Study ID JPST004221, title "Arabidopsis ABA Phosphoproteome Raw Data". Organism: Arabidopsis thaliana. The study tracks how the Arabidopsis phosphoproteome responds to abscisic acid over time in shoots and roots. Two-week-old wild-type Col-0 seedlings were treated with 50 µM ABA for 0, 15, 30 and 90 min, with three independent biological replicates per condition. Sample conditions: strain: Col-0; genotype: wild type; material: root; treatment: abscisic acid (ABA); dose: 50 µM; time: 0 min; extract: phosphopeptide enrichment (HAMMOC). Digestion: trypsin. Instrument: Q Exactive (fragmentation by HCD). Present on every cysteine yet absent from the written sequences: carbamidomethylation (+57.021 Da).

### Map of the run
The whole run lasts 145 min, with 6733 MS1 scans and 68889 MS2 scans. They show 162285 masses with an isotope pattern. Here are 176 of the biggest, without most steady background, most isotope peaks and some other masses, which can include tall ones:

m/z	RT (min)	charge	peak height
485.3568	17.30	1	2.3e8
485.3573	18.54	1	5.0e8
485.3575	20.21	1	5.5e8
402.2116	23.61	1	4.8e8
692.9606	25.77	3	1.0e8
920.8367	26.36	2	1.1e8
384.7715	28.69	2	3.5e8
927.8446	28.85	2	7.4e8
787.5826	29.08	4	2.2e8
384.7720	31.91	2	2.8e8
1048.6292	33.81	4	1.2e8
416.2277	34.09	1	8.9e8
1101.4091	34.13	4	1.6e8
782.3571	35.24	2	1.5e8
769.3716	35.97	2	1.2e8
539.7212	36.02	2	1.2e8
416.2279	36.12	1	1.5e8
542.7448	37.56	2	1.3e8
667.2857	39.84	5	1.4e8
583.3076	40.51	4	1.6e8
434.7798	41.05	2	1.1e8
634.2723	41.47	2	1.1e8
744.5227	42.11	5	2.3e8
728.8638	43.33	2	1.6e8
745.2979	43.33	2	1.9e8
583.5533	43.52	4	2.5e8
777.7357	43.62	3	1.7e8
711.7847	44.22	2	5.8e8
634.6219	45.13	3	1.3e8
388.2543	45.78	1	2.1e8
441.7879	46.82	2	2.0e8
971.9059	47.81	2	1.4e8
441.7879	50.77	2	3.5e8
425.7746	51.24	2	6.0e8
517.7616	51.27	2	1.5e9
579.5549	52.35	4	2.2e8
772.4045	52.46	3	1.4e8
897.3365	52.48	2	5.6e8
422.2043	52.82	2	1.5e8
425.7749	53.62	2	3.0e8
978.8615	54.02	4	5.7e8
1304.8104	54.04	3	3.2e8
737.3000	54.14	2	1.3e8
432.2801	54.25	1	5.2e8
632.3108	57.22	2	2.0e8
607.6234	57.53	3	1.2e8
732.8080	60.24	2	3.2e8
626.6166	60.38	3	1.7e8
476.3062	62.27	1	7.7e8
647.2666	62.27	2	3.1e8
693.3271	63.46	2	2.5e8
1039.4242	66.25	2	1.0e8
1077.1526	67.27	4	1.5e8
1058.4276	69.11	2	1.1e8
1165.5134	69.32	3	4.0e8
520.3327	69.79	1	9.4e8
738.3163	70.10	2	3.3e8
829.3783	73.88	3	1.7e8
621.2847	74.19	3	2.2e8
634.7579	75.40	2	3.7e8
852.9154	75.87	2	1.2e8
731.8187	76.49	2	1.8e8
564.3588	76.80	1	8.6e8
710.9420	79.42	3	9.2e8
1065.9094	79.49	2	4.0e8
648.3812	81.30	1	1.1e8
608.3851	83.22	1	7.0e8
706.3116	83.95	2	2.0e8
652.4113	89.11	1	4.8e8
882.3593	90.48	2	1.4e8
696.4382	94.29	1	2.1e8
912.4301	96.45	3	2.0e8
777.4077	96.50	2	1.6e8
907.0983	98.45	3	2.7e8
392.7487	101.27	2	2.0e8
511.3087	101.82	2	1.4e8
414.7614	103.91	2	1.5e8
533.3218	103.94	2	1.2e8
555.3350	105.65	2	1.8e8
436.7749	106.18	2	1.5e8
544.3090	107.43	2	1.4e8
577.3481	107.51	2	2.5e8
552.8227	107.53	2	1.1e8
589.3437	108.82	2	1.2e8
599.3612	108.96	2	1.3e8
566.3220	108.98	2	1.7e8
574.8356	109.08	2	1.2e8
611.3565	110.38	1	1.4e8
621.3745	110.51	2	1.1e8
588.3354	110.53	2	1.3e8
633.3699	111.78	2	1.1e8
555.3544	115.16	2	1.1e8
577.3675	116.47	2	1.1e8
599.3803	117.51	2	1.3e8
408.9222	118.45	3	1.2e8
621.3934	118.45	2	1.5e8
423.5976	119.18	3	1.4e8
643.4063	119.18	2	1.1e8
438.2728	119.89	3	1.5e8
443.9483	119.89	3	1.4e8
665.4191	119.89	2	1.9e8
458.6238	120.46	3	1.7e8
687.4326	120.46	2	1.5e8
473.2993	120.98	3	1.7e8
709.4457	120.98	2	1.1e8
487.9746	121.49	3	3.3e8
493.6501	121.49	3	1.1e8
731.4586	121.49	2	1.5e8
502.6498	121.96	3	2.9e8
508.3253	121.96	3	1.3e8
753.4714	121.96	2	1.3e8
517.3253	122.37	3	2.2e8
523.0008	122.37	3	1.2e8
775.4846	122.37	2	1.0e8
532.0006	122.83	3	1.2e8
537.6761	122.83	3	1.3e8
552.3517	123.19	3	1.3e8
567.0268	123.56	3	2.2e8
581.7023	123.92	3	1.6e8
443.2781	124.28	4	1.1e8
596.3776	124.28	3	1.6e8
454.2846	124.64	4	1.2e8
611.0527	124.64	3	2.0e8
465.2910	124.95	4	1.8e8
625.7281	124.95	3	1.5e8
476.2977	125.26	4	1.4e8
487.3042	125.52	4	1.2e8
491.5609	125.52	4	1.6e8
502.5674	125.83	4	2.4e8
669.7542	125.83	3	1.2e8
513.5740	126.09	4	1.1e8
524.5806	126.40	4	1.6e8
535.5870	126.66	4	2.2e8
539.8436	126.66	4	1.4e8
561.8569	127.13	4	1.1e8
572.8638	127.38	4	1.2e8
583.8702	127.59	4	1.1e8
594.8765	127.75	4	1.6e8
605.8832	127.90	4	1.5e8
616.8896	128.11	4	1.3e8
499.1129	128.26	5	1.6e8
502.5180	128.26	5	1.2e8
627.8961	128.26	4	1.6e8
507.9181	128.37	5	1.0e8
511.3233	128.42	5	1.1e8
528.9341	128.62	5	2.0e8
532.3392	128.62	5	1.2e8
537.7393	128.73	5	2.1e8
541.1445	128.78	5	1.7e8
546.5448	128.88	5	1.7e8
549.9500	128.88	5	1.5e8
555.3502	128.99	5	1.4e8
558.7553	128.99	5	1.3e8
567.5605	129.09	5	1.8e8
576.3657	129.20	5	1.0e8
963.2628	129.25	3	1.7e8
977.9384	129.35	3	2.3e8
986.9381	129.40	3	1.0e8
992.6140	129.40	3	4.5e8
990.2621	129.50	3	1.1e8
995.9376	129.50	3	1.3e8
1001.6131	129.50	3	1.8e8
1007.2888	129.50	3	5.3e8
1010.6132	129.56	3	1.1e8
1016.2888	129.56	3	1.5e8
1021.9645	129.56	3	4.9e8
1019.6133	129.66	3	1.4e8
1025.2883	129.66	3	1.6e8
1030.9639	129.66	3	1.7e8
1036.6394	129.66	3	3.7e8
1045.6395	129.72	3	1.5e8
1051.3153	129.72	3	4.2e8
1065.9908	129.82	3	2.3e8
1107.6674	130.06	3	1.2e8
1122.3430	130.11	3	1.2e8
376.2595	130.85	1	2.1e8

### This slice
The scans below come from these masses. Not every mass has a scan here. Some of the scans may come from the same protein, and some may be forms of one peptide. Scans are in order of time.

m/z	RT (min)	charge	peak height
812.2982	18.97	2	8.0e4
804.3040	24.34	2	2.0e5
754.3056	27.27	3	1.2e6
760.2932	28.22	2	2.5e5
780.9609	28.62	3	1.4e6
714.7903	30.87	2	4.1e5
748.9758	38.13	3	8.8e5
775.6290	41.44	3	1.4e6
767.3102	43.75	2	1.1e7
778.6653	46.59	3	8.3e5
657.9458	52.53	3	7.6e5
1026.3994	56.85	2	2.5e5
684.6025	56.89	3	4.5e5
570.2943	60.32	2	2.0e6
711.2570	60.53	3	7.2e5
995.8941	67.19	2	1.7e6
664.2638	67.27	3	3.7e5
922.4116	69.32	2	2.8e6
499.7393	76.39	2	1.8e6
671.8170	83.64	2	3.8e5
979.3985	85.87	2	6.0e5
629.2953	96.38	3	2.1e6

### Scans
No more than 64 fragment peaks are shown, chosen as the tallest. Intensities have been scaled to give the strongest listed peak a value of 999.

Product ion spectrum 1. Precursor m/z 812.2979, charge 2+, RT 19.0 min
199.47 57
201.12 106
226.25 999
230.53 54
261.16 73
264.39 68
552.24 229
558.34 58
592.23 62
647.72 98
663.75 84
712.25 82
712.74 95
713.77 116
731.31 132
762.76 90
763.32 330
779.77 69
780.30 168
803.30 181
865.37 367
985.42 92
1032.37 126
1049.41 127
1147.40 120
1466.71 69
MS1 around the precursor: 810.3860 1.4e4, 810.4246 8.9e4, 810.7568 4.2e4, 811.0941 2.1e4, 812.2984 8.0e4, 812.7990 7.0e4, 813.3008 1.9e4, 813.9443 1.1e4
Proposed peptide: VTEM(+15.99)DS(+79.97)PSEGM(+15.99)SNK
Reliability: 0.99
Runners-up: nothing close
Protein: Myosin-binding protein 1 (MYOB1, F4HXQ7)
Peak labels:
m/z 201.12: b_2
m/z 261.16: y_2
m/z 552.24: y_5
m/z 592.23: b_5
m/z 647.72: y_11++
m/z 712.25: y_12++
m/z 712.74: y_12++ M+1
m/z 713.77: y_13-H3PO4++
m/z 762.76: y_13++
m/z 763.32: precursor-H3PO4++
m/z 780.30: precursor-CH4SO++
m/z 803.30: precursor-H2O++
m/z 865.37: y_8
m/z 1032.37: y_9
m/z 1049.41: y_10-H3PO4
m/z 1147.40: y_10

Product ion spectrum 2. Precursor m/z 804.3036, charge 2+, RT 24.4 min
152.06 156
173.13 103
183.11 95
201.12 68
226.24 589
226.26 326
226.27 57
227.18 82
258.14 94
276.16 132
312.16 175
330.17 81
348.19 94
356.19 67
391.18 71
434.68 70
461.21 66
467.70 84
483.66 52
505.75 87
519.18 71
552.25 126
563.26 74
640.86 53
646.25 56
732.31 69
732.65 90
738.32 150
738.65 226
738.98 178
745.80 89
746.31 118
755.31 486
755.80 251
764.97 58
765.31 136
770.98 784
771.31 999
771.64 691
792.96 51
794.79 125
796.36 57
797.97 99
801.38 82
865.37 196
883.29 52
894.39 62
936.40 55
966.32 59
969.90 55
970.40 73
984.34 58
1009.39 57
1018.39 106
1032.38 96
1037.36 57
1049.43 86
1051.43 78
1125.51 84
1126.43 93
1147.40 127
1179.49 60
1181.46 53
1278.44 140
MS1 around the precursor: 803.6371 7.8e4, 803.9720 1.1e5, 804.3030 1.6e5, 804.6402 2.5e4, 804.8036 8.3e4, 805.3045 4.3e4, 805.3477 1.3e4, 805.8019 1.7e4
Compared with scan 1, the neutral mass is about 15.99 Da lighter. The peaks in common include that scan's b_2, y_5, y_8, y_9 and y_10.
Proposed peptide: VTEMDS(+79.97)PSEGM(+15.99)SNK
Reliability: 0.99
Runners-up: nothing close
Protein: Myosin-binding protein 1 (MYOB1, F4HXQ7)
Peak labels:
m/z 173.13: a_2
m/z 183.11: b_2-H2O
m/z 201.12: b_2
m/z 312.16: b_3-H2O
m/z 330.17: b_3
m/z 348.19: y_3
m/z 461.21: b_4
m/z 467.70: y_9-H3PO4++
m/z 552.25: y_5
m/z 755.31: precursor-H3PO4++
m/z 801.38: y_8-CH4SO
m/z 865.37: y_8
m/z 1032.38: y_9
m/z 1049.43: y_10-H3PO4
m/z 1147.40: y_10
m/z 1278.44: y_11

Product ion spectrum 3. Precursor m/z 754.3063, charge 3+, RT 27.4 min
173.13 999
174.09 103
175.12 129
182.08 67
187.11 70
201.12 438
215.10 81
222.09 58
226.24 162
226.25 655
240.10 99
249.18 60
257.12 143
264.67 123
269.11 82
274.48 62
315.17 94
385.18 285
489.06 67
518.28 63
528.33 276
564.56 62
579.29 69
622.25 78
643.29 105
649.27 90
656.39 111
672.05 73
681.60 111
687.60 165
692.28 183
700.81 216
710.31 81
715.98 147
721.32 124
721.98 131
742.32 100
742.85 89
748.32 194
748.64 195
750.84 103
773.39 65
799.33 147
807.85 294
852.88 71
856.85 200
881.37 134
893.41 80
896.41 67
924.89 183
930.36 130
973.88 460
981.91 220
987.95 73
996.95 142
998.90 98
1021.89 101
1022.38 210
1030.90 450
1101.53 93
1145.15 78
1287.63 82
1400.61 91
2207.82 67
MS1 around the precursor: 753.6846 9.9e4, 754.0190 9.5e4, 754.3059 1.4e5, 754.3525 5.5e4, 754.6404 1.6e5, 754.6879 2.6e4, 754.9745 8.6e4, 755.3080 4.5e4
Proposed peptide: SLNSM(+15.99)DVDS(+79.97)DSENDQPQKR
Reliability: 0.95
Runners-up: nothing close
Protein: Uncharacterized protein T9C5.90 (T9C5.90, Q9SCK9)
Peak labels:
m/z 173.13: a_2
m/z 175.12: y_1
m/z 187.11: int DV-CO
m/z 201.12: b_2
m/z 215.10: int DV
m/z 264.67: y_4++
m/z 315.17: b_3
m/z 528.33: y_4
m/z 643.29: y_11-H3PO4++
m/z 656.39: y_5
m/z 687.60: y_17+++
m/z 692.28: y_11++
m/z 700.81: y_12-H3PO4++
m/z 748.64: precursor-NH3+++
m/z 799.33: y_13++
m/z 807.85: y_14-H3PO4++
m/z 856.85: y_14++
m/z 881.37: y_15-H3PO4++
m/z 924.89: y_16-H3PO4++
m/z 930.36: y_15++
m/z 973.88: y_16++
m/z 981.91: y_17-H3PO4++
m/z 998.90: y_17-CH4SO++
m/z 1021.89: y_17-H2O++
m/z 1022.38: y_17-NH3++
m/z 1030.90: y_17++
m/z 1101.53: y_9
m/z 1400.61: y_12-H3PO4

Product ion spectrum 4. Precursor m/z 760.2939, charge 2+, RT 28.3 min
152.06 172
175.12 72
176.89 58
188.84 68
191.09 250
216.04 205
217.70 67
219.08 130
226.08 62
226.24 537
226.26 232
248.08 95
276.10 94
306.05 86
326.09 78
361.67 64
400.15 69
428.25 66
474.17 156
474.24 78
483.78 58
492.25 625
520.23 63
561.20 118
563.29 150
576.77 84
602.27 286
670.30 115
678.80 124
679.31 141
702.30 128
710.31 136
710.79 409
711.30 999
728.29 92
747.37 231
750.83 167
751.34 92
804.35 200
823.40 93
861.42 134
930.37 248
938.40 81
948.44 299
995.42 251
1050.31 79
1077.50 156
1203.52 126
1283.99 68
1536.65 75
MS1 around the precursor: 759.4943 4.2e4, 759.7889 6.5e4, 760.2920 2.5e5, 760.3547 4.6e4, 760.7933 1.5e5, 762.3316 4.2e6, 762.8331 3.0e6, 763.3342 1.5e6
Proposed peptide: SMGS(+79.97)ESGGPSAPTM(+15.99)K
Reliability: 0.99
Runners-up: nothing close
Protein: Uncharacterized protein T9C5.90 (T9C5.90, Q9SCK9)
Peak labels:
m/z 191.09: a_2
m/z 219.08: b_2
m/z 276.10: b_3
m/z 428.25: y_4-CH4SO
m/z 474.17: b_5-H3PO4
m/z 474.24: y_4-H2O
m/z 492.25: y_4
m/z 561.20: b_6-H3PO4
m/z 563.29: y_5
m/z 602.27: y_13-H3PO4++
m/z 711.30: precursor-H3PO4++
m/z 728.29: precursor-CH4SO++
m/z 747.37: y_7
m/z 861.42: y_9
m/z 930.37: b_11-H3PO4
m/z 948.44: y_10
m/z 1077.50: y_11
m/z 1203.52: y_13-H3PO4

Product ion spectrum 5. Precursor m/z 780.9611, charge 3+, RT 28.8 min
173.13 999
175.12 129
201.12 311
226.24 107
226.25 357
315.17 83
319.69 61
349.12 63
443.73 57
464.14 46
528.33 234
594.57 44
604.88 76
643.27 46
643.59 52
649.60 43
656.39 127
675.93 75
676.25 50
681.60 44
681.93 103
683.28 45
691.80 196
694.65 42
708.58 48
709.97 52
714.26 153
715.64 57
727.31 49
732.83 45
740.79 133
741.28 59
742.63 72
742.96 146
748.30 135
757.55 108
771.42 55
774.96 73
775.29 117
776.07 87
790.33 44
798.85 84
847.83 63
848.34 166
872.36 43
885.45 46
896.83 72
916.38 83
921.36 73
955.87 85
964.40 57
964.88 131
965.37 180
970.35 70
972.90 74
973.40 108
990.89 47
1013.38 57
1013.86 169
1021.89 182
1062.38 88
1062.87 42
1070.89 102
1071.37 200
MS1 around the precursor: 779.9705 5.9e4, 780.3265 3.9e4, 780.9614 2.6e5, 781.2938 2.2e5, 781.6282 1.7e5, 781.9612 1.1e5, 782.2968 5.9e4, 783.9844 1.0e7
Compared with scan 3, the neutral mass is about 79.96 Da heavier. Recurring here: that scan's b_2, b_3, y_1, y_4 and y_5. Shifted by that mass, divided by the ion's charge: scan 3's y_14++ to 896.83, y_15++ to 970.35, y_16++ to 1013.86, y_17++ to 1070.89, y_17+++ to 714.26.
Proposed peptide: SLNSM(+15.99)DVDS(+79.97)DS(+79.97)ENDQPQKR
Reliability: 0.99
Runners-up: nothing close
Protein: Uncharacterized protein T9C5.90 (T9C5.90, Q9SCK9)
Peak labels:
m/z 173.13: a_2
m/z 175.12: y_1
m/z 201.12: b_2
m/z 315.17: b_3
m/z 349.12: int NSM(+15.99)
m/z 464.14: int NSM(+15.99)D
m/z 528.33: y_4
m/z 656.39: y_5
m/z 683.28: y_11-H3PO4++
m/z 714.26: y_17+++
m/z 740.79: y_12-H3PO4++
m/z 748.30: precursor-H3PO4+++
m/z 771.42: y_6
m/z 774.96: precursor-H2O+++
m/z 775.29: precursor-NH3+++
m/z 790.33: y_13-H3PO4++
m/z 847.83: y_14-H3PO4++
m/z 885.45: y_7
m/z 896.83: y_14++
m/z 921.36: y_15-H3PO4++
m/z 964.88: y_16-H3PO4++
m/z 965.37: y_16-H3PO4++ M+1
m/z 970.35: y_15++
m/z 1013.86: y_16++
m/z 1021.89: y_17-H3PO4++
m/z 1062.38: y_17-NH3++
m/z 1070.89: y_17++

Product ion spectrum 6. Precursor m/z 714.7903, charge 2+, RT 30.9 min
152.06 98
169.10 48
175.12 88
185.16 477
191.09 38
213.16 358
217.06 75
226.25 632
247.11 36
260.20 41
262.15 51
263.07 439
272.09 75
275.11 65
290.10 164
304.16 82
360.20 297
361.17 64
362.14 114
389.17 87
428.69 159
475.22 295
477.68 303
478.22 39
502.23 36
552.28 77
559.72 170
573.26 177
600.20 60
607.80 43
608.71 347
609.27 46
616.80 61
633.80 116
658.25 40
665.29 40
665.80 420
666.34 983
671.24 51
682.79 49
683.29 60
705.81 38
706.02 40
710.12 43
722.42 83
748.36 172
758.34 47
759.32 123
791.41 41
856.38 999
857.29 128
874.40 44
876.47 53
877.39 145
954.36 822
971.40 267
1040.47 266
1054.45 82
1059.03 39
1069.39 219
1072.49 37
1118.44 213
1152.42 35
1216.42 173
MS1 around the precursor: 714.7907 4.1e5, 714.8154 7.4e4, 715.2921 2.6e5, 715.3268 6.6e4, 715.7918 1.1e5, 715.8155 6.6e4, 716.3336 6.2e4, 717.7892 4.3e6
Proposed peptide: LVM(+15.99)DPGEAS(+79.97)EER
Reliability: 0.99
Runners-up: nothing close
Protein: Autophagy-related protein 101 (ATG101, F4K265)
Peak labels:
m/z 175.12: y_1
m/z 185.16: a_2
m/z 213.16: b_2
m/z 247.11: int VM(+15.99)
m/z 263.07: int M(+15.99)D
m/z 304.16: y_2
m/z 360.20: b_3
m/z 362.14: int VM(+15.99)D
m/z 428.69: y_8-H3PO4++
m/z 475.22: b_4
m/z 477.68: y_8++
m/z 502.23: y_4-H3PO4
m/z 559.72: y_10-H3PO4++
m/z 573.26: y_5-H3PO4
m/z 600.20: y_4
m/z 608.71: y_10++
m/z 609.27: y_11-H3PO4++
m/z 658.25: y_11++
m/z 665.80: precursor-H3PO4++
m/z 671.24: y_5
m/z 682.79: precursor-CH4SO++
m/z 683.29: precursor-CH4SO++ M+1
m/z 758.34: b_7
m/z 759.32: y_7-H3PO4
m/z 856.38: y_8-H3PO4
m/z 954.36: y_8
m/z 971.40: y_9-H3PO4
m/z 1069.39: y_9
m/z 1118.44: y_10-H3PO4
m/z 1152.42: y_10-CH4SO
m/z 1216.42: y_10

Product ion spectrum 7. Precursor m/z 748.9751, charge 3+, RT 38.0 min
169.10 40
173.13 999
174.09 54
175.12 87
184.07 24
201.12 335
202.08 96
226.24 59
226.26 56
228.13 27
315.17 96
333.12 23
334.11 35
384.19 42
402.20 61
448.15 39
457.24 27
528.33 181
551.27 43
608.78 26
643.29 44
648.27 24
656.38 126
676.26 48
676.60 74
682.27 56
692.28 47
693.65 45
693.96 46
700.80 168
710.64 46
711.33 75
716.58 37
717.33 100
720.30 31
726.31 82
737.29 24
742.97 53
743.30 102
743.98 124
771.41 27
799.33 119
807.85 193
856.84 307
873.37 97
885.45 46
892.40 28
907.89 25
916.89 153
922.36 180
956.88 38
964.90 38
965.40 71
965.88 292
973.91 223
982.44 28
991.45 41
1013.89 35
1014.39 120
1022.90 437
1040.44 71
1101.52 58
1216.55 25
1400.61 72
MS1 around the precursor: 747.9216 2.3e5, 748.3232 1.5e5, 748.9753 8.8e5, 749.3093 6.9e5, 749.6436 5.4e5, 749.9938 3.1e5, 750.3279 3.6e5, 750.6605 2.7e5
Against scan 3, the neutral mass is about 15.99 Da lighter. Shared peaks include that scan's b_3, y_1, y_4, y_5, y_9, y_11++, y_13++ and y_14++. Shifted by that mass, divided by the ion's charge: that scan's y_15++ to 922.36, y_16++ to 965.88, y_17++ to 1022.90, y_17+++ to 682.27.
Proposed peptide: SLNSMDVDS(+79.97)DSENDQPQKR
Reliability: 0.99
Runners-up: nothing close
Protein: Uncharacterized protein T9C5.90 (T9C5.90, Q9SCK9)
Peak labels:
m/z 173.13: a_2
m/z 174.09: int NS-CO
m/z 175.12: y_1
m/z 184.07: int NS-H2O
m/z 201.12: b_2
m/z 202.08: int NS
m/z 228.13: int LN
m/z 315.17: b_3
m/z 333.12: int NSM
m/z 334.11: int SMD
m/z 384.19: b_4-H2O
m/z 402.20: b_4
m/z 448.15: int NSMD
m/z 528.33: y_4
m/z 551.27: y_9++
m/z 608.78: y_10++
m/z 643.29: y_11-H3PO4++
m/z 648.27: b_6
m/z 656.38: y_5
m/z 682.27: y_17+++
m/z 692.28: y_11++
m/z 700.80: y_12-H3PO4++
m/z 742.97: precursor-H2O+++
m/z 743.30: precursor-NH3+++
m/z 771.41: y_6
m/z 799.33: y_13++
m/z 807.85: y_14-H3PO4++
m/z 856.84: y_14++
m/z 873.37: y_15-H3PO4++
m/z 885.45: y_7
m/z 916.89: y_16-H3PO4++
m/z 922.36: y_15++
m/z 956.88: y_16-H2O++
m/z 965.88: y_16++
m/z 973.91: y_17-H3PO4++
m/z 1013.89: y_17-H2O++
m/z 1014.39: y_17-NH3++
m/z 1022.90: y_17++
m/z 1101.52: y_9
m/z 1216.55: y_10
m/z 1400.61: y_12-H3PO4

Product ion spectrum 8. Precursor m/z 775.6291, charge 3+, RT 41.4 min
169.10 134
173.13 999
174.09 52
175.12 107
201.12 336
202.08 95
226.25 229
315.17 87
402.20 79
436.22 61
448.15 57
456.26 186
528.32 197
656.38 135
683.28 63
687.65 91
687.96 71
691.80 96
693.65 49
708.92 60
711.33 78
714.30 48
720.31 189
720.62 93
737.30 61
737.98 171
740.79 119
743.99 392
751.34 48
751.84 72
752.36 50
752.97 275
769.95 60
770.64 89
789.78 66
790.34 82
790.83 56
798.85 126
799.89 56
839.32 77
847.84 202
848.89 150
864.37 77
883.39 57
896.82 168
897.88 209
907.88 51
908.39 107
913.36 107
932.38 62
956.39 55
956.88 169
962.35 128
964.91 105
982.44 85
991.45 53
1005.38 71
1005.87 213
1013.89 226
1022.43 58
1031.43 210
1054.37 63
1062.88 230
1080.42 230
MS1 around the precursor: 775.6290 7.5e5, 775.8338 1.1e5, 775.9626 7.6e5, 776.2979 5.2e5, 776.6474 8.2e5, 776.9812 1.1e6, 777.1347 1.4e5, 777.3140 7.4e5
Relative to scan 7, the neutral mass is about 79.96 Da heavier. Recurring here: that scan's b_2, b_3, b_4, y_1, y_4 and y_5. Shifted by that mass, divided by the ion's charge: that scan's y_13++ to 839.32, y_14++ to 896.82, y_15++ to 962.35, y_17++ to 1062.88, y_17+++ to 708.92.
Proposed peptide: SLNSMDVDS(+79.97)DS(+79.97)ENDQPQKR
Reliability: 0.99
Runners-up: nothing close
Protein: Uncharacterized protein T9C5.90 (T9C5.90, Q9SCK9)
Peak labels:
m/z 173.13: a_2
m/z 174.09: int NS-CO
m/z 175.12: y_1
m/z 201.12: b_2
m/z 202.08: int NS
m/z 315.17: b_3
m/z 402.20: b_4
m/z 448.15: int NSMD
m/z 528.32: y_4
m/z 656.38: y_5
m/z 683.28: y_11-H3PO4++
m/z 708.92: y_17+++
m/z 740.79: y_12-H3PO4++
m/z 769.95: precursor-NH3+++
m/z 789.78: y_12++
m/z 839.32: y_13++
m/z 847.84: y_14-H3PO4++
m/z 896.82: y_14++
m/z 913.36: y_15-H3PO4++
m/z 956.88: y_16-H3PO4++
m/z 962.35: y_15++
m/z 1013.89: y_17-H3PO4++
m/z 1054.37: y_17-NH3++
m/z 1062.88: y_17++

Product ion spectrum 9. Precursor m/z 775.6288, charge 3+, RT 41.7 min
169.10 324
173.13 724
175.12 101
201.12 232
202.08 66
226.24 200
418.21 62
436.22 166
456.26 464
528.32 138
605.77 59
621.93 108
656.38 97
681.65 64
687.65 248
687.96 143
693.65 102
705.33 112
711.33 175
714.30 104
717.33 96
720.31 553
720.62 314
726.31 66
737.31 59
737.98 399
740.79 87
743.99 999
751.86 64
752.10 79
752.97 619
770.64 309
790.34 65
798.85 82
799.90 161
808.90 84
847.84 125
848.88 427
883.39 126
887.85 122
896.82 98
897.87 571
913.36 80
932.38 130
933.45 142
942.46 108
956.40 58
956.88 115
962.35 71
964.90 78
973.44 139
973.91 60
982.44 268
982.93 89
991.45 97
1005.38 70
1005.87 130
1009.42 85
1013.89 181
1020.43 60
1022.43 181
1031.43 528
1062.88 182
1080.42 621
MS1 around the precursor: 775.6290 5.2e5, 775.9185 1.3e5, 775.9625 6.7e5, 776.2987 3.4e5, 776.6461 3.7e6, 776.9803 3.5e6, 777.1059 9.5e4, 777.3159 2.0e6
Same precursor as scan 8 and at about the same time. The peaks in common include scan 8's b_2, y_1, y_4, y_5, y_14++, y_15++ and y_17++.
Proposed peptide: SLNSMDVDS(+79.97)DS(+79.97)ENDQPQKR
Reliability: 0.90
Runners-up: nothing close
Protein: Uncharacterized protein T9C5.90 (T9C5.90, Q9SCK9)
Peak labels:
m/z 173.13: a_2
m/z 175.12: y_1
m/z 201.12: b_2
m/z 528.32: y_4
m/z 656.38: y_5
m/z 740.79: y_12-H3PO4++
m/z 847.84: y_14-H3PO4++
m/z 896.82: y_14++
m/z 913.36: y_15-H3PO4++
m/z 956.88: y_16-H3PO4++
m/z 962.35: y_15++
m/z 1005.87: y_16++
m/z 1013.89: y_17-H3PO4++
m/z 1062.88: y_17++

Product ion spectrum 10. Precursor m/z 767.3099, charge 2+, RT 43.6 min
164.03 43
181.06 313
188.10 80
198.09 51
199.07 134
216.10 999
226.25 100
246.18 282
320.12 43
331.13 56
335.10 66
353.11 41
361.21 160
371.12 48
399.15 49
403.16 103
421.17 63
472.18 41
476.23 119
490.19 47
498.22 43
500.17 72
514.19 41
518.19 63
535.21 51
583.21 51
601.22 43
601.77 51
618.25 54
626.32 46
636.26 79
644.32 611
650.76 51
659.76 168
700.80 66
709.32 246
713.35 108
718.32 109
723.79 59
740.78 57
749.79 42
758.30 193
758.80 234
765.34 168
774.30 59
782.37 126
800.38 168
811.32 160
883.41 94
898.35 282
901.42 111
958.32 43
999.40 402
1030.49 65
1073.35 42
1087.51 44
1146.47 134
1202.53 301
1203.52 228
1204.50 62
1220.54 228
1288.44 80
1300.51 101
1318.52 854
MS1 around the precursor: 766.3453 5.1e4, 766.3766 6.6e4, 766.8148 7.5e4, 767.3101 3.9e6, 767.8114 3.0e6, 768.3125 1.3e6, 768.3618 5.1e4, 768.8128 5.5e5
Proposed peptide: SQICLS(+79.97)FY(+79.97)EVK
Reliability: 0.90
Runners-up: nothing close
Protein: Autophagy-related protein 101 (ATG101, F4K265)
Peak labels:
m/z 188.10: a_2
m/z 198.09: b_2-H2O
m/z 199.07: b_2-NH3
m/z 216.10: b_2
m/z 246.18: y_2
m/z 472.18: b_4-NH3
m/z 601.22: y_4-NH3
m/z 618.25: y_4
m/z 650.76: y_9-H2O++
m/z 659.76: y_9++
m/z 718.32: precursor-H3PO4++
m/z 723.79: y_10++
m/z 758.30: precursor-H2O++
m/z 758.80: precursor-NH3++
m/z 898.35: b_7-H2O
m/z 1220.54: y_9-H3PO4
m/z 1288.44: b_9
m/z 1300.51: y_9-H2O
m/z 1318.52: y_9

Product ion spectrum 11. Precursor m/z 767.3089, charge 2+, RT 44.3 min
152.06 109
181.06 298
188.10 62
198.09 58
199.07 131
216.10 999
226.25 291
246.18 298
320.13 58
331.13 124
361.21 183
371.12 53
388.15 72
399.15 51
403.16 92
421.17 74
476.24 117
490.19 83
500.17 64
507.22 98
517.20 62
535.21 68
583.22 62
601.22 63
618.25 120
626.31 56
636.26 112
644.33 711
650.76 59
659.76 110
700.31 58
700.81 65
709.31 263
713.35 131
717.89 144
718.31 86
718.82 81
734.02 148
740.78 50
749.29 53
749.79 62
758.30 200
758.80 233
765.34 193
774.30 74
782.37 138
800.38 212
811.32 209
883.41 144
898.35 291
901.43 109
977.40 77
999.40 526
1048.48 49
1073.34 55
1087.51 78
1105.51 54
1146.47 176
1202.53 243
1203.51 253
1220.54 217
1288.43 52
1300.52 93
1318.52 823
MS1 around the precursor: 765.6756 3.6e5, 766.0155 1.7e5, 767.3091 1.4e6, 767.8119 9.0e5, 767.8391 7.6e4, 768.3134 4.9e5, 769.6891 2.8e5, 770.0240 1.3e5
Same precursor as scan 10. The peaks in common include scan 10's b_2, b_9, y_2, y_4, y_9 and y_9++.
Proposed peptide: SQICLS(+79.97)FY(+79.97)EVK
Reliability: 0.90
Runners-up: nothing close
Protein: Autophagy-related protein 101 (ATG101, F4K265)
Peak labels:
m/z 188.10: a_2
m/z 198.09: b_2-H2O
m/z 199.07: b_2-NH3
m/z 216.10: b_2
m/z 246.18: y_2
m/z 601.22: y_4-NH3
m/z 618.25: y_4
m/z 650.76: y_9-H2O++
m/z 659.76: y_9++
m/z 758.30: precursor-H2O++
m/z 758.80: precursor-NH3++
m/z 898.35: b_7-H2O
m/z 1220.54: y_9-H3PO4
m/z 1288.43: b_9
m/z 1300.52: y_9-H2O
m/z 1318.52: y_9

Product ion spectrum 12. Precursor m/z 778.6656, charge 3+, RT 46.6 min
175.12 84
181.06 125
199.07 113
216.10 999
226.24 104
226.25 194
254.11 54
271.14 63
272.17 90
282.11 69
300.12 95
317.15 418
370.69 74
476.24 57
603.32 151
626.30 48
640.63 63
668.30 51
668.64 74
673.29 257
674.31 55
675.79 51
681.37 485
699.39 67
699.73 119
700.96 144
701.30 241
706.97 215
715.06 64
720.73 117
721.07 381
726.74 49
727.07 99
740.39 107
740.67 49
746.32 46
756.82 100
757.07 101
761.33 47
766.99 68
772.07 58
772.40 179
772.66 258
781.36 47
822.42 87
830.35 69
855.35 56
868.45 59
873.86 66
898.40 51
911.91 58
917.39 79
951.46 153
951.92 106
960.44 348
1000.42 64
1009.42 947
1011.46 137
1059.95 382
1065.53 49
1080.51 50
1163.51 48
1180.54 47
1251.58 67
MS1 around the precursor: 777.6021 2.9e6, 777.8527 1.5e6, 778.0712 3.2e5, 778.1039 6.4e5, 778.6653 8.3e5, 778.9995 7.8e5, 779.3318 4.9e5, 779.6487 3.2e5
Proposed peptide: SQTPSSSFYADNT(+79.97)QHGNSGLR
Reliability: 0.99
Runners-up: nothing close
Protein: Uncharacterized protein T9C5.90 (T9C5.90, Q9SCK9)
Peak labels:
m/z 175.12: y_1
m/z 199.07: b_2-NH3
m/z 216.10: b_2
m/z 300.12: b_3-NH3
m/z 317.15: b_3
m/z 370.69: y_7++
m/z 476.24: y_9-H3PO4++
m/z 603.32: y_6
m/z 626.30: y_12-H3PO4++
m/z 673.29: y_18+++
m/z 706.97: y_19+++
m/z 756.82: y_13++
m/z 772.66: precursor-H2O+++
m/z 781.36: y_14-H3PO4++
m/z 830.35: y_14++
m/z 873.86: y_15++
m/z 911.91: y_17-H3PO4++
m/z 917.39: y_16++
m/z 960.44: y_18-H3PO4++
m/z 1000.42: y_18-H2O++
m/z 1009.42: y_18++
m/z 1059.95: y_19++
m/z 1065.53: y_10-H3PO4
m/z 1163.51: y_10
m/z 1180.54: y_11-H3PO4
m/z 1251.58: y_12-H3PO4

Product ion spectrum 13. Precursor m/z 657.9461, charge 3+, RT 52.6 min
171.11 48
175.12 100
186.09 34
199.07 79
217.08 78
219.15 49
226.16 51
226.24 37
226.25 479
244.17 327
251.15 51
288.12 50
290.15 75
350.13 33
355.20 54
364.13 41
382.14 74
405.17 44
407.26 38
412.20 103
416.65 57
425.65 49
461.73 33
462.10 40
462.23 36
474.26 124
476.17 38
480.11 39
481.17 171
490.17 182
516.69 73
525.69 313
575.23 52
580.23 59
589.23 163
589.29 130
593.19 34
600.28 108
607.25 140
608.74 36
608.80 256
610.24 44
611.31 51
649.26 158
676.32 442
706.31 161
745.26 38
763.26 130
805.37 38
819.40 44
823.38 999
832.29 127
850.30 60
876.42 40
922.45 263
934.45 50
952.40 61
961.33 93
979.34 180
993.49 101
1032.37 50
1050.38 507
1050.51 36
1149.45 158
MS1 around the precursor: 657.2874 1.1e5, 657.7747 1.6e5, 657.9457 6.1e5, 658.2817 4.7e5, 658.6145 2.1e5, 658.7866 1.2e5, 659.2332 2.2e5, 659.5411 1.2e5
Proposed peptide: IHS(+79.97)DTESEAVFSDTEPK
Reliability: 0.90
Runners-up: IHSDT(+79.97)ESEAVFSDTEPK (0.10)
Protein: Myosin-binding protein 1 (MYOB1, F4HXQ7)
Peak labels under the best match:
m/z 171.11: int AV
m/z 199.07: int DT-H2O
m/z 217.08: int DT
m/z 226.16: y_2-H2O
m/z 244.17: y_2
m/z 251.15: b_2
m/z 288.12: int SEA
m/z 350.13: int FSD
m/z 355.20: y_3-H2O
m/z 382.14: b_6++
m/z 412.20: y_7++
m/z 416.65: b_7-H2O++
m/z 425.65: b_7++
m/z 461.73: y_8++
m/z 462.23: y_8++ M+1
m/z 474.26: y_4
m/z 481.17: b_8-H2O++
m/z 490.17: b_8++
m/z 516.69: b_9-H2O++
m/z 525.69: b_9++
m/z 575.23: b_10++
m/z 589.29: y_5
m/z 676.32: y_6
m/z 745.26: b_6-H2O
m/z 763.26: b_6
m/z 805.37: y_7-H2O
m/z 823.38: y_7
m/z 832.29: b_7-H2O
m/z 850.30: b_7
m/z 922.45: y_8
m/z 952.40: b_9-H3PO4
m/z 961.33: b_8-H2O
m/z 979.34: b_8
m/z 993.49: y_9
m/z 1032.37: b_9-H2O
m/z 1050.38: b_9
m/z 1149.45: b_10

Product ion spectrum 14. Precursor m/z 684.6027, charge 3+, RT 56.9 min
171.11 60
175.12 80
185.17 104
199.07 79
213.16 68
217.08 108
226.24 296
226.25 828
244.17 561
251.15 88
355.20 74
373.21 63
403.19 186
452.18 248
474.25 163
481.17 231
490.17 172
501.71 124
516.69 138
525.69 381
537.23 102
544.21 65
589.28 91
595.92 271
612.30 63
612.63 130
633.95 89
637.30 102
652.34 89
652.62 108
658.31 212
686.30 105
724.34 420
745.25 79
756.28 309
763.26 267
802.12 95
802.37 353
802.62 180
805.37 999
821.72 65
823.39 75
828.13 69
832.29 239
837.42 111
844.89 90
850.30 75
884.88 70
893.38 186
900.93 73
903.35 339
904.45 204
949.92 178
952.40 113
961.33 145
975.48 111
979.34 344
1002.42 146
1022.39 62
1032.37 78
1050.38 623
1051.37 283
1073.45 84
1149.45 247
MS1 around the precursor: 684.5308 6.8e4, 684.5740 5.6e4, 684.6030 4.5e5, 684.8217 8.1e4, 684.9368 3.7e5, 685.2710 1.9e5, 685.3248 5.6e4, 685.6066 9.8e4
Relative to scan 13, the neutral mass is about 79.97 Da heavier. Shared peaks include scan 13's b_7, b_8, b_8++, b_9, b_9++, b_10, y_2 and y_5. Moved by the same mass, divided by the ion's charge: scan 13's y_6 to 756.28, y_7 to 903.35, y_7++ to 452.18, y_8 to 1002.42, y_8++ to 501.71.
Proposed peptide: IHS(+79.97)DTESEAVFS(+79.97)DTEPK
Reliability: 0.90
Runners-up: IHSDT(+79.97)ESEAVFS(+79.97)DTEPK (0.10)
Protein: Myosin-binding protein 1 (MYOB1, F4HXQ7)
Peak labels under the best match:
m/z 171.11: int AV
m/z 199.07: int DT-H2O
m/z 217.08: int DT
m/z 244.17: y_2
m/z 251.15: b_2
m/z 355.20: y_3-H2O
m/z 373.21: y_3
m/z 403.19: y_7-H3PO4++
m/z 452.18: y_7++
m/z 481.17: b_8-H2O++
m/z 490.17: b_8++
m/z 501.71: y_8++
m/z 516.69: b_9-H2O++
m/z 525.69: b_9++
m/z 537.23: y_9++
m/z 589.28: y_5
m/z 658.31: y_6-H3PO4
m/z 745.25: b_6-H2O
m/z 756.28: y_6
m/z 763.26: b_6
m/z 805.37: y_7-H3PO4
m/z 832.29: b_7-H2O
m/z 850.30: b_7
m/z 903.35: y_7
m/z 904.45: y_8-H3PO4
m/z 952.40: b_9-H3PO4
m/z 961.33: b_8-H2O
m/z 975.48: y_9-H3PO4
m/z 979.34: b_8
m/z 1002.42: y_8
m/z 1022.39: a_9
m/z 1032.37: b_9-H2O
m/z 1050.38: b_9
m/z 1073.45: y_9
m/z 1149.45: b_10

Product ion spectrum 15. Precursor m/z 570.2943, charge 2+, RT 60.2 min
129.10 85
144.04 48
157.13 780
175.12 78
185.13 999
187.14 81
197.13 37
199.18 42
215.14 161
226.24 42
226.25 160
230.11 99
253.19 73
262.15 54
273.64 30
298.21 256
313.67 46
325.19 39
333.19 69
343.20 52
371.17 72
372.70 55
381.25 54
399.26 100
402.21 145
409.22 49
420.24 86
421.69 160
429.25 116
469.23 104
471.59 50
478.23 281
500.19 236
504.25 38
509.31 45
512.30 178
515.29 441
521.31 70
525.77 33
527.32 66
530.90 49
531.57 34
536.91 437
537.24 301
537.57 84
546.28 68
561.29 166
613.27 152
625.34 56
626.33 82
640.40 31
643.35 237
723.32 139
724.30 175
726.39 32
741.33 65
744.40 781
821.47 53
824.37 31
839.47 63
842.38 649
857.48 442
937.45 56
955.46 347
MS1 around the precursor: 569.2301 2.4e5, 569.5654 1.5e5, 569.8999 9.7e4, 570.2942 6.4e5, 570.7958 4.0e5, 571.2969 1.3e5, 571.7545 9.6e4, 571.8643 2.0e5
Proposed peptide: ALLTQIS(+79.97)ASR
Reliability: 0.98
Runners-up: nothing close
Protein: Myosin-binding protein 1 (MYOB1, F4HXQ7)
Peak labels:
m/z 157.13: a_2
m/z 175.12: y_1
m/z 185.13: b_2
m/z 187.14: int LT-CO
m/z 197.13: int LT-H2O
m/z 215.14: int LT
m/z 230.11: int TQ
m/z 262.15: y_2
m/z 298.21: b_3
m/z 325.19: int LTQ-H2O
m/z 333.19: y_3
m/z 343.20: int LTQ
m/z 371.17: y_6++
m/z 372.70: y_7-H3PO4++
m/z 381.25: b_4-H2O
m/z 399.26: b_4
m/z 402.21: y_4-H3PO4
m/z 421.69: y_7++
m/z 429.25: y_8-H3PO4++
m/z 469.23: y_8-H2O++
m/z 478.23: y_8++
m/z 500.19: y_4
m/z 509.31: b_5-H2O
m/z 515.29: y_5-H3PO4
m/z 521.31: precursor-H3PO4++
m/z 525.77: y_9-H2O++
m/z 527.32: b_5
m/z 561.29: precursor-H2O++
m/z 613.27: y_5
m/z 640.40: b_6
m/z 643.35: y_6-H3PO4
m/z 723.32: y_6-H2O
m/z 724.30: y_6-NH3
m/z 741.33: y_6
m/z 744.40: y_7-H3PO4
m/z 824.37: y_7-H2O
m/z 842.38: y_7
m/z 857.48: y_8-H3PO4
m/z 937.45: y_8-H2O
m/z 955.46: y_8

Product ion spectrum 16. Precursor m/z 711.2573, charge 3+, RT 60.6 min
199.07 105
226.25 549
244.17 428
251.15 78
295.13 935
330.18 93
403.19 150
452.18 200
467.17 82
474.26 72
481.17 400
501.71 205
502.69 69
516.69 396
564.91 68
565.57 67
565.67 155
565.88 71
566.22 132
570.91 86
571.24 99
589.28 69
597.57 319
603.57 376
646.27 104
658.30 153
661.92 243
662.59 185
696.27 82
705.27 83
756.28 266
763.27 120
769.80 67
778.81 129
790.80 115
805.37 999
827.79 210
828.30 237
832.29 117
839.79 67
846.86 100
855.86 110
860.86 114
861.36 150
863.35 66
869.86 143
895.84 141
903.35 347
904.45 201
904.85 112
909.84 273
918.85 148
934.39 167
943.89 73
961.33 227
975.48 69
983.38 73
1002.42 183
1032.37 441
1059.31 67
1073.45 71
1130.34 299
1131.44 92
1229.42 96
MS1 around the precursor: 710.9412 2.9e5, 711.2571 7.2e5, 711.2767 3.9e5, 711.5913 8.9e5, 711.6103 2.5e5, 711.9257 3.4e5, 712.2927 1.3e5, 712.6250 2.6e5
Against scan 14, the neutral mass is about 79.96 Da heavier. Shared peaks include scan 14's y_2, y_5, y_6, y_7, y_7++, y_8, y_8++ and y_9. Moved by the same mass, divided by the ion's charge: scan 14's b_8 to 1059.31, b_9 to 1130.34, b_9++ to 565.67, b_10 to 1229.42.
Proposed peptide: IHS(+79.97)DTES(+79.97)EAVFS(+79.97)DTEPK
Reliability: 0.65
Runners-up: IHSDT(+79.97)ES(+79.97)EAVFS(+79.97)DTEPK (0.20); IHS(+79.97)DT(+79.97)ESEAVFS(+79.97)DTEPK (0.05)
Protein: Myosin-binding protein 1 (MYOB1, F4HXQ7)
Peak labels under the best match:
m/z 244.17: y_2
m/z 251.15: b_2
m/z 403.19: y_7-H3PO4++
m/z 452.18: y_7++
m/z 474.26: y_4
m/z 481.17: b_8-H3PO4++
m/z 501.71: y_8++
m/z 516.69: b_9-H3PO4++
m/z 565.67: b_9++
m/z 566.22: b_10-H3PO4++
m/z 589.28: y_5
m/z 658.30: y_6-H3PO4
m/z 756.28: y_6
m/z 763.27: b_6
m/z 805.37: y_7-H3PO4
m/z 832.29: b_7-H3PO4
m/z 903.35: y_7
m/z 904.45: y_8-H3PO4
m/z 961.33: b_8-H3PO4
m/z 975.48: y_9-H3PO4
m/z 1002.42: y_8
m/z 1032.37: b_9-H3PO4
m/z 1059.31: b_8
m/z 1073.45: y_9
m/z 1130.34: b_9
m/z 1131.44: b_10-H3PO4
m/z 1229.42: b_10

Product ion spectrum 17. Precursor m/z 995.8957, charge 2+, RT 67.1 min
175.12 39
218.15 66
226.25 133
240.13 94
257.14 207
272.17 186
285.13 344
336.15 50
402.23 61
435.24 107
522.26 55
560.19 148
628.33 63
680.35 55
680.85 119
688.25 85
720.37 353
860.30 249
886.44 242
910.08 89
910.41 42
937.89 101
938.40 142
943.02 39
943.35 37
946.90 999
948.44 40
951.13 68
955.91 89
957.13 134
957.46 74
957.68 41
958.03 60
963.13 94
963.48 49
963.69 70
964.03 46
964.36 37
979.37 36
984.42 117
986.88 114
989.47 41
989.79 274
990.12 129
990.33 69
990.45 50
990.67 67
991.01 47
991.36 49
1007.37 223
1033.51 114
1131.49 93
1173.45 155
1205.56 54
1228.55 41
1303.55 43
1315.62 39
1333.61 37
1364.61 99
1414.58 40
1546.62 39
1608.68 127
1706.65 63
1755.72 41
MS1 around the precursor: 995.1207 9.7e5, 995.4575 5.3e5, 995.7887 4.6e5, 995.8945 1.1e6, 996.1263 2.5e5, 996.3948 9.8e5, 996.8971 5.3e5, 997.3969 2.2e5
Proposed peptide: HFCDQGDFPS(+79.97)PTSYPR
Reliability: 0.99
Runners-up: nothing close
Protein: Uncharacterized protein T9C5.90 (T9C5.90, Q9SCK9)
Peak labels:
m/z 175.12: y_1
m/z 257.14: a_2
m/z 272.17: y_2
m/z 285.13: b_2
m/z 435.24: y_3
m/z 522.26: y_4
m/z 560.19: b_4
m/z 688.25: b_5
m/z 720.37: y_6
m/z 860.30: b_7
m/z 886.44: y_8-H3PO4
m/z 946.90: precursor-H3PO4++
m/z 979.37: a_8
m/z 984.42: y_8
m/z 986.88: precursor-H2O++
m/z 990.33: b_8-NH3
m/z 1007.37: b_8
m/z 1033.51: y_9-H3PO4
m/z 1131.49: y_9
m/z 1173.45: b_10-H3PO4
m/z 1205.56: y_11-H3PO4
m/z 1303.55: y_11
m/z 1333.61: y_12-H3PO4
m/z 1546.62: y_13
m/z 1608.68: y_14-H3PO4
m/z 1706.65: y_14

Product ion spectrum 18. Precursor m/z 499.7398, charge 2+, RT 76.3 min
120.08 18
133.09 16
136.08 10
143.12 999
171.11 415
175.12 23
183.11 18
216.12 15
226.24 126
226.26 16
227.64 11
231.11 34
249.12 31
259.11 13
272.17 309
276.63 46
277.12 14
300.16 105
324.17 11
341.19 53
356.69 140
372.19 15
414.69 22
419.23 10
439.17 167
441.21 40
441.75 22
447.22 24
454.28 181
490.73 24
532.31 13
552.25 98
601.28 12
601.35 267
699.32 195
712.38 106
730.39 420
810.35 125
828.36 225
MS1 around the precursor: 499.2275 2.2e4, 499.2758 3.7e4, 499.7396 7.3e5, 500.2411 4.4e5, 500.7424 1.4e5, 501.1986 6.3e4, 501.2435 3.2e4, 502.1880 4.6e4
Proposed peptide: GIEFLS(+79.97)PR
Reliability: 0.99
Runners-up: nothing close
Protein: Myosin-binding protein 1 (MYOB1, F4HXQ7)
Peak labels:
m/z 120.08: imm. F
m/z 143.12: a_2
m/z 171.11: b_2
m/z 175.12: y_1
m/z 227.64: y_4-H3PO4++
m/z 249.12: int EF-CO
m/z 259.11: int EF-H2O
m/z 272.17: y_2
m/z 276.63: y_4++
m/z 277.12: int EF
m/z 300.16: b_3
m/z 341.19: y_3-H3PO4
m/z 414.69: y_6++
m/z 419.23: a_4
m/z 439.17: y_3
m/z 447.22: b_4
m/z 454.28: y_4-H3PO4
m/z 490.73: precursor-H2O++
m/z 552.25: y_4
m/z 601.35: y_5-H3PO4
m/z 699.32: y_5
m/z 730.39: y_6-H3PO4
m/z 810.35: y_6-H2O
m/z 828.36: y_6

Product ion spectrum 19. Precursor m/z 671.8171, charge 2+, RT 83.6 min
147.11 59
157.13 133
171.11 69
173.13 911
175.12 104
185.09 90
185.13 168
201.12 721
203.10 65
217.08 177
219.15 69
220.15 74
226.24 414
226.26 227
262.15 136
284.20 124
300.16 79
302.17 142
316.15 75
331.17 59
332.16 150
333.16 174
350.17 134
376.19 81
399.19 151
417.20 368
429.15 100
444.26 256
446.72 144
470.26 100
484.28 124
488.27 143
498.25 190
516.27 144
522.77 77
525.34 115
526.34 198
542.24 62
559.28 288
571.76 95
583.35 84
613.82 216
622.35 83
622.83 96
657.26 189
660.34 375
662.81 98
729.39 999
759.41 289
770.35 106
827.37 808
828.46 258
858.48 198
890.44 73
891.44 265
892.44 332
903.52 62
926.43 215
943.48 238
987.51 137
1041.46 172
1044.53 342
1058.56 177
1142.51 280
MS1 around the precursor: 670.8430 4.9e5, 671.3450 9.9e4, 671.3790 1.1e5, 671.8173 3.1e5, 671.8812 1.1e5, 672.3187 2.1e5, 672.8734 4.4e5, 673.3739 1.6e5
Proposed peptide: SLTDVGLDLS(+79.97)SR
Reliability: 0.90
Runners-up: SLTDVGLDLSS(+79.97)R (0.05)
Protein: Uncharacterized protein T9C5.90 (T9C5.90, Q9SCK9)
Peak labels under the best match:
m/z 171.11: int GL
m/z 173.13: a_2
m/z 175.12: y_1
m/z 201.12: b_2
m/z 217.08: int TD
m/z 262.15: y_2
m/z 302.17: b_3
m/z 316.15: int TDV
m/z 331.17: y_3-H3PO4
m/z 399.19: b_4-H2O
m/z 417.20: b_4
m/z 429.15: y_3
m/z 444.26: y_4-H3PO4
m/z 488.27: a_5
m/z 498.25: b_5-H2O
m/z 516.27: b_5
m/z 522.77: y_10-H3PO4++
m/z 542.24: y_4
m/z 559.28: y_5-H3PO4
m/z 571.76: y_10++
m/z 622.83: precursor-H3PO4++
m/z 657.26: y_5
m/z 662.81: precursor-H2O++
m/z 729.39: y_7-H3PO4
m/z 770.35: y_6
m/z 827.37: y_7
m/z 828.46: y_8-H3PO4
m/z 926.43: y_8
m/z 943.48: y_9-H3PO4
m/z 1041.46: y_9
m/z 1044.53: y_10-H3PO4
m/z 1142.51: y_10

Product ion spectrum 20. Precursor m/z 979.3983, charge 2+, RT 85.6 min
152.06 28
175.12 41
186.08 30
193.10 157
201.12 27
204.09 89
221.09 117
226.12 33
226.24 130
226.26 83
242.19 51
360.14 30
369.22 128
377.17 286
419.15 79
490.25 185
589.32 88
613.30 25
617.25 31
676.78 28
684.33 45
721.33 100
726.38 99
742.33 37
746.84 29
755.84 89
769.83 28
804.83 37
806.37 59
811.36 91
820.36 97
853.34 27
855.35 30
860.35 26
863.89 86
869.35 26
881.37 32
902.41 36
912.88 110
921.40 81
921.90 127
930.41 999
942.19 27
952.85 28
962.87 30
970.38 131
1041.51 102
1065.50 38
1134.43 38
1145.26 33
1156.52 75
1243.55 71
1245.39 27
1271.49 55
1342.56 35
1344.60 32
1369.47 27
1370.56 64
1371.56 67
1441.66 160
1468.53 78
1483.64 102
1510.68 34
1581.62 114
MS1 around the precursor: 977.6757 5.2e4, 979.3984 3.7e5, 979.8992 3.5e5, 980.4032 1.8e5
Proposed peptide: GYES(+79.97)PTSDWEHVIKDD
Reliability: 0.99
Runners-up: nothing close
Protein: Uncharacterized protein T9C5.90 (T9C5.90, Q9SCK9)
Peak labels:
m/z 193.10: a_2
m/z 221.09: b_2
m/z 242.19: int IK
m/z 360.14: y_3-NH3
m/z 377.17: y_3
m/z 419.15: b_4-H3PO4
m/z 490.25: y_4
m/z 589.32: y_5
m/z 617.25: b_6-H3PO4
m/z 721.33: y_12++
m/z 726.38: y_6
m/z 742.33: b_13-H3PO4++
m/z 755.84: y_13-H3PO4++
m/z 804.83: y_13++
m/z 806.37: b_14-H3PO4++
m/z 820.36: y_14-H3PO4++
m/z 855.35: b_14++
m/z 860.35: y_14-H2O++
m/z 863.89: b_15-H3PO4++
m/z 869.35: y_14++
m/z 912.88: b_15++
m/z 930.41: precursor-H3PO4++
m/z 970.38: precursor-H2O++
m/z 1041.51: y_8
m/z 1134.43: b_10-H3PO4
m/z 1156.52: y_9
m/z 1243.55: y_10
m/z 1271.49: b_11-H3PO4
m/z 1344.60: y_11
m/z 1369.47: b_11
m/z 1370.56: b_12-H3PO4
m/z 1371.56: b_12-H3PO4 M+1
m/z 1441.66: y_12
m/z 1468.53: b_12
m/z 1483.64: b_13-H3PO4
m/z 1510.68: y_13-H3PO4
m/z 1581.62: b_13

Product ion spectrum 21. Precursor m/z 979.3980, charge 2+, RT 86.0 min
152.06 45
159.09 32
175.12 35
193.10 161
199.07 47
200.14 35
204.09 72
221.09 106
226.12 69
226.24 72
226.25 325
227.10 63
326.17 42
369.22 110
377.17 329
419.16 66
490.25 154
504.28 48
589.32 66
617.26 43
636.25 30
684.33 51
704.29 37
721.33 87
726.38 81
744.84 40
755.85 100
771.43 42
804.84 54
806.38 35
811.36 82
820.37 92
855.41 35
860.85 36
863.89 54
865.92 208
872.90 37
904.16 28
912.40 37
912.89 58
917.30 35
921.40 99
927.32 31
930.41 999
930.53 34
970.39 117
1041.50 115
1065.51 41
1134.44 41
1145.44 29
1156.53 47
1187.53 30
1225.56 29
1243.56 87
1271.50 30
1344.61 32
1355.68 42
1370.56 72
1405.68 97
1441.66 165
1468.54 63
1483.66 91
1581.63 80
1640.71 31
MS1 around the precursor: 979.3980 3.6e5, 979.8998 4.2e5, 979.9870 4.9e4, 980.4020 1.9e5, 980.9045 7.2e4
The same precursor as scan 20 and at about the same time. Recurring here: that scan's y_6, y_8, y_9, y_10, y_11, y_12, y_12++ and y_13++.
Proposed peptide: GYES(+79.97)PTSDWEHVIKDD
Reliability: 0.99
Runners-up: nothing close
Protein: Uncharacterized protein T9C5.90 (T9C5.90, Q9SCK9)
Peak labels:
m/z 159.09: imm. W
m/z 193.10: a_2
m/z 221.09: b_2
m/z 377.17: y_3
m/z 419.16: b_4-H3PO4
m/z 490.25: y_4
m/z 589.32: y_5
m/z 617.26: b_6-H3PO4
m/z 636.25: b_11-H3PO4++
m/z 704.29: b_7-H3PO4
m/z 721.33: y_12++
m/z 726.38: y_6
m/z 755.85: y_13-H3PO4++
m/z 804.84: y_13++
m/z 806.38: b_14-H3PO4++
m/z 820.37: y_14-H3PO4++
m/z 860.85: y_14-NH3++
m/z 863.89: b_15-H3PO4++
m/z 912.89: b_15++
m/z 917.30: b_8
m/z 930.41: precursor-H3PO4++
m/z 970.39: precursor-H2O++
m/z 1041.50: y_8
m/z 1134.44: b_10-H3PO4
m/z 1156.53: y_9
m/z 1225.56: y_10-H2O
m/z 1243.56: y_10
m/z 1271.50: b_11-H3PO4
m/z 1344.61: y_11
m/z 1370.56: b_12-H3PO4
m/z 1441.66: y_12
m/z 1468.54: b_12
m/z 1483.66: b_13-H3PO4
m/z 1581.63: b_13

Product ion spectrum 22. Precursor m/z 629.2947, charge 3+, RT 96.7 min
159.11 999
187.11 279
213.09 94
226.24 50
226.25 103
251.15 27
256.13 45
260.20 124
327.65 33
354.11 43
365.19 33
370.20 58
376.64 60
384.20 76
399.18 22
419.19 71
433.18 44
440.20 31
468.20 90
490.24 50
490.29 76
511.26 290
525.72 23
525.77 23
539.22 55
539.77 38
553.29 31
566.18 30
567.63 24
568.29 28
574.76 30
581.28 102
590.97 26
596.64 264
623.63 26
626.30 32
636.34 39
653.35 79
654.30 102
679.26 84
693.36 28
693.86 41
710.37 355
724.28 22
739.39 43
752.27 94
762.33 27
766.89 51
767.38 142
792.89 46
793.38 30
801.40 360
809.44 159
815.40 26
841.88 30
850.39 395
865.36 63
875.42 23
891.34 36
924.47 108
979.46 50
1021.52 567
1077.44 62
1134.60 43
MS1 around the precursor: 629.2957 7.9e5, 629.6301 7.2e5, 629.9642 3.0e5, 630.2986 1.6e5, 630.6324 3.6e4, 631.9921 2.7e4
Proposed peptide: SVS(+79.97)FNHLPDVGYTELK
Reliability: 0.99
Runners-up: nothing close
Protein: Myosin-binding protein 1 (MYOB1, F4HXQ7)
Peak labels:
m/z 159.11: a_2
m/z 187.11: b_2
m/z 213.09: int PD
m/z 251.15: int HL
m/z 256.13: b_3-H3PO4
m/z 260.20: y_2
m/z 327.65: b_6-H3PO4++
m/z 354.11: b_3
m/z 365.19: int NHL
m/z 376.64: b_6++
m/z 384.20: b_7-H3PO4++
m/z 399.18: int FNH
m/z 433.18: b_7++
m/z 490.24: b_9-H3PO4++
m/z 490.29: y_4
m/z 511.26: y_9++
m/z 539.22: b_9++
m/z 539.77: b_10-H3PO4++
m/z 566.18: int S(+79.97)FNH
m/z 596.64: precursor-H3PO4+++
m/z 623.63: precursor-NH3+++
m/z 636.34: y_11++
m/z 653.35: y_5
m/z 654.30: b_6-H3PO4
m/z 693.36: y_12++
m/z 693.86: y_12++ M+1
m/z 710.37: y_6
m/z 724.28: a_6
m/z 752.27: b_6
m/z 766.89: y_13++
m/z 767.38: b_7-H3PO4
m/z 801.40: y_14-H3PO4++
m/z 809.44: y_7
m/z 841.88: y_14-NH3++
m/z 850.39: y_14++
m/z 865.36: b_7
m/z 924.47: y_8
m/z 979.46: b_9-H3PO4
m/z 1021.52: y_9
m/z 1077.44: b_9
m/z 1134.60: y_10

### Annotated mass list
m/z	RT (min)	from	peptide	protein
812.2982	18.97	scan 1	VTEM(+15.99)DS(+79.97)PSEGM(+15.99)SNK	MYOB1
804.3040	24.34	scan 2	VTEMDS(+79.97)PSEGM(+15.99)SNK	MYOB1
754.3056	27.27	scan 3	SLNSM(+15.99)DVDS(+79.97)DSENDQPQKR	T9C5.90
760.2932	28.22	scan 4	SMGS(+79.97)ESGGPSAPTM(+15.99)K	T9C5.90
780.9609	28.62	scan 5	SLNSM(+15.99)DVDS(+79.97)DS(+79.97)ENDQPQKR	T9C5.90
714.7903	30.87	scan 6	LVM(+15.99)DPGEAS(+79.97)EER	ATG101
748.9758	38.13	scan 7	SLNSMDVDS(+79.97)DSENDQPQKR	T9C5.90
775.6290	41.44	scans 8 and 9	SLNSMDVDS(+79.97)DS(+79.97)ENDQPQKR	T9C5.90
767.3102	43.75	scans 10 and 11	SQICLS(+79.97)FY(+79.97)EVK	ATG101
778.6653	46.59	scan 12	SQTPSSSFYADNT(+79.97)QHGNSGLR	T9C5.90
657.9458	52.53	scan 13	IHS(+79.97)DTESEAVFSDTEPK (site uncertain)	MYOB1
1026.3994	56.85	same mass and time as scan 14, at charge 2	IHS(+79.97)DTESEAVFS(+79.97)DTEPK (site uncertain)	MYOB1
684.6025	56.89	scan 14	IHS(+79.97)DTESEAVFS(+79.97)DTEPK (site uncertain)	MYOB1
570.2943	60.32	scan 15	ALLTQIS(+79.97)ASR	MYOB1
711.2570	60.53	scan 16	IHS(+79.97)DTES(+79.97)EAVFS(+79.97)DTEPK (site uncertain)	MYOB1
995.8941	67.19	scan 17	HFCDQGDFPS(+79.97)PTSYPR	T9C5.90
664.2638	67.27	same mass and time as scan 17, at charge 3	HFCDQGDFPS(+79.97)PTSYPR	T9C5.90
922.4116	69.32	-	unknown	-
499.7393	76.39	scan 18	GIEFLS(+79.97)PR	MYOB1
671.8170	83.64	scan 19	SLTDVGLDLS(+79.97)SR (site uncertain)	T9C5.90
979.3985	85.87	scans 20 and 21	GYES(+79.97)PTSDWEHVIKDD	T9C5.90
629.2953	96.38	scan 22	SVS(+79.97)FNHLPDVGYTELK	MYOB1

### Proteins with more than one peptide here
- Scans 1, 2, 13, 14, 15, 16, 18 and 22: 5 peptides of Myosin-binding protein 1 (MYOB1, F4HXQ7). These scans cover residues 188-220, 819-836 and 1002-1015 of its 1113 residues.
- Scans 3, 4, 5, 7, 8, 9, 12, 17, 19, 20 and 21: 6 peptides of Uncharacterized protein T9C5.90 (T9C5.90, Q9SCK9). These scans cover residues 82-102, 399-413, 465-476, 491-506, 888-906 and 938-953 of its 953 residues.
- Scans 6, 10 and 11: 2 peptides of Autophagy-related protein 101 (ATG101, F4K265). These scans cover residues 83-93 and 133-144 of its 215 residues.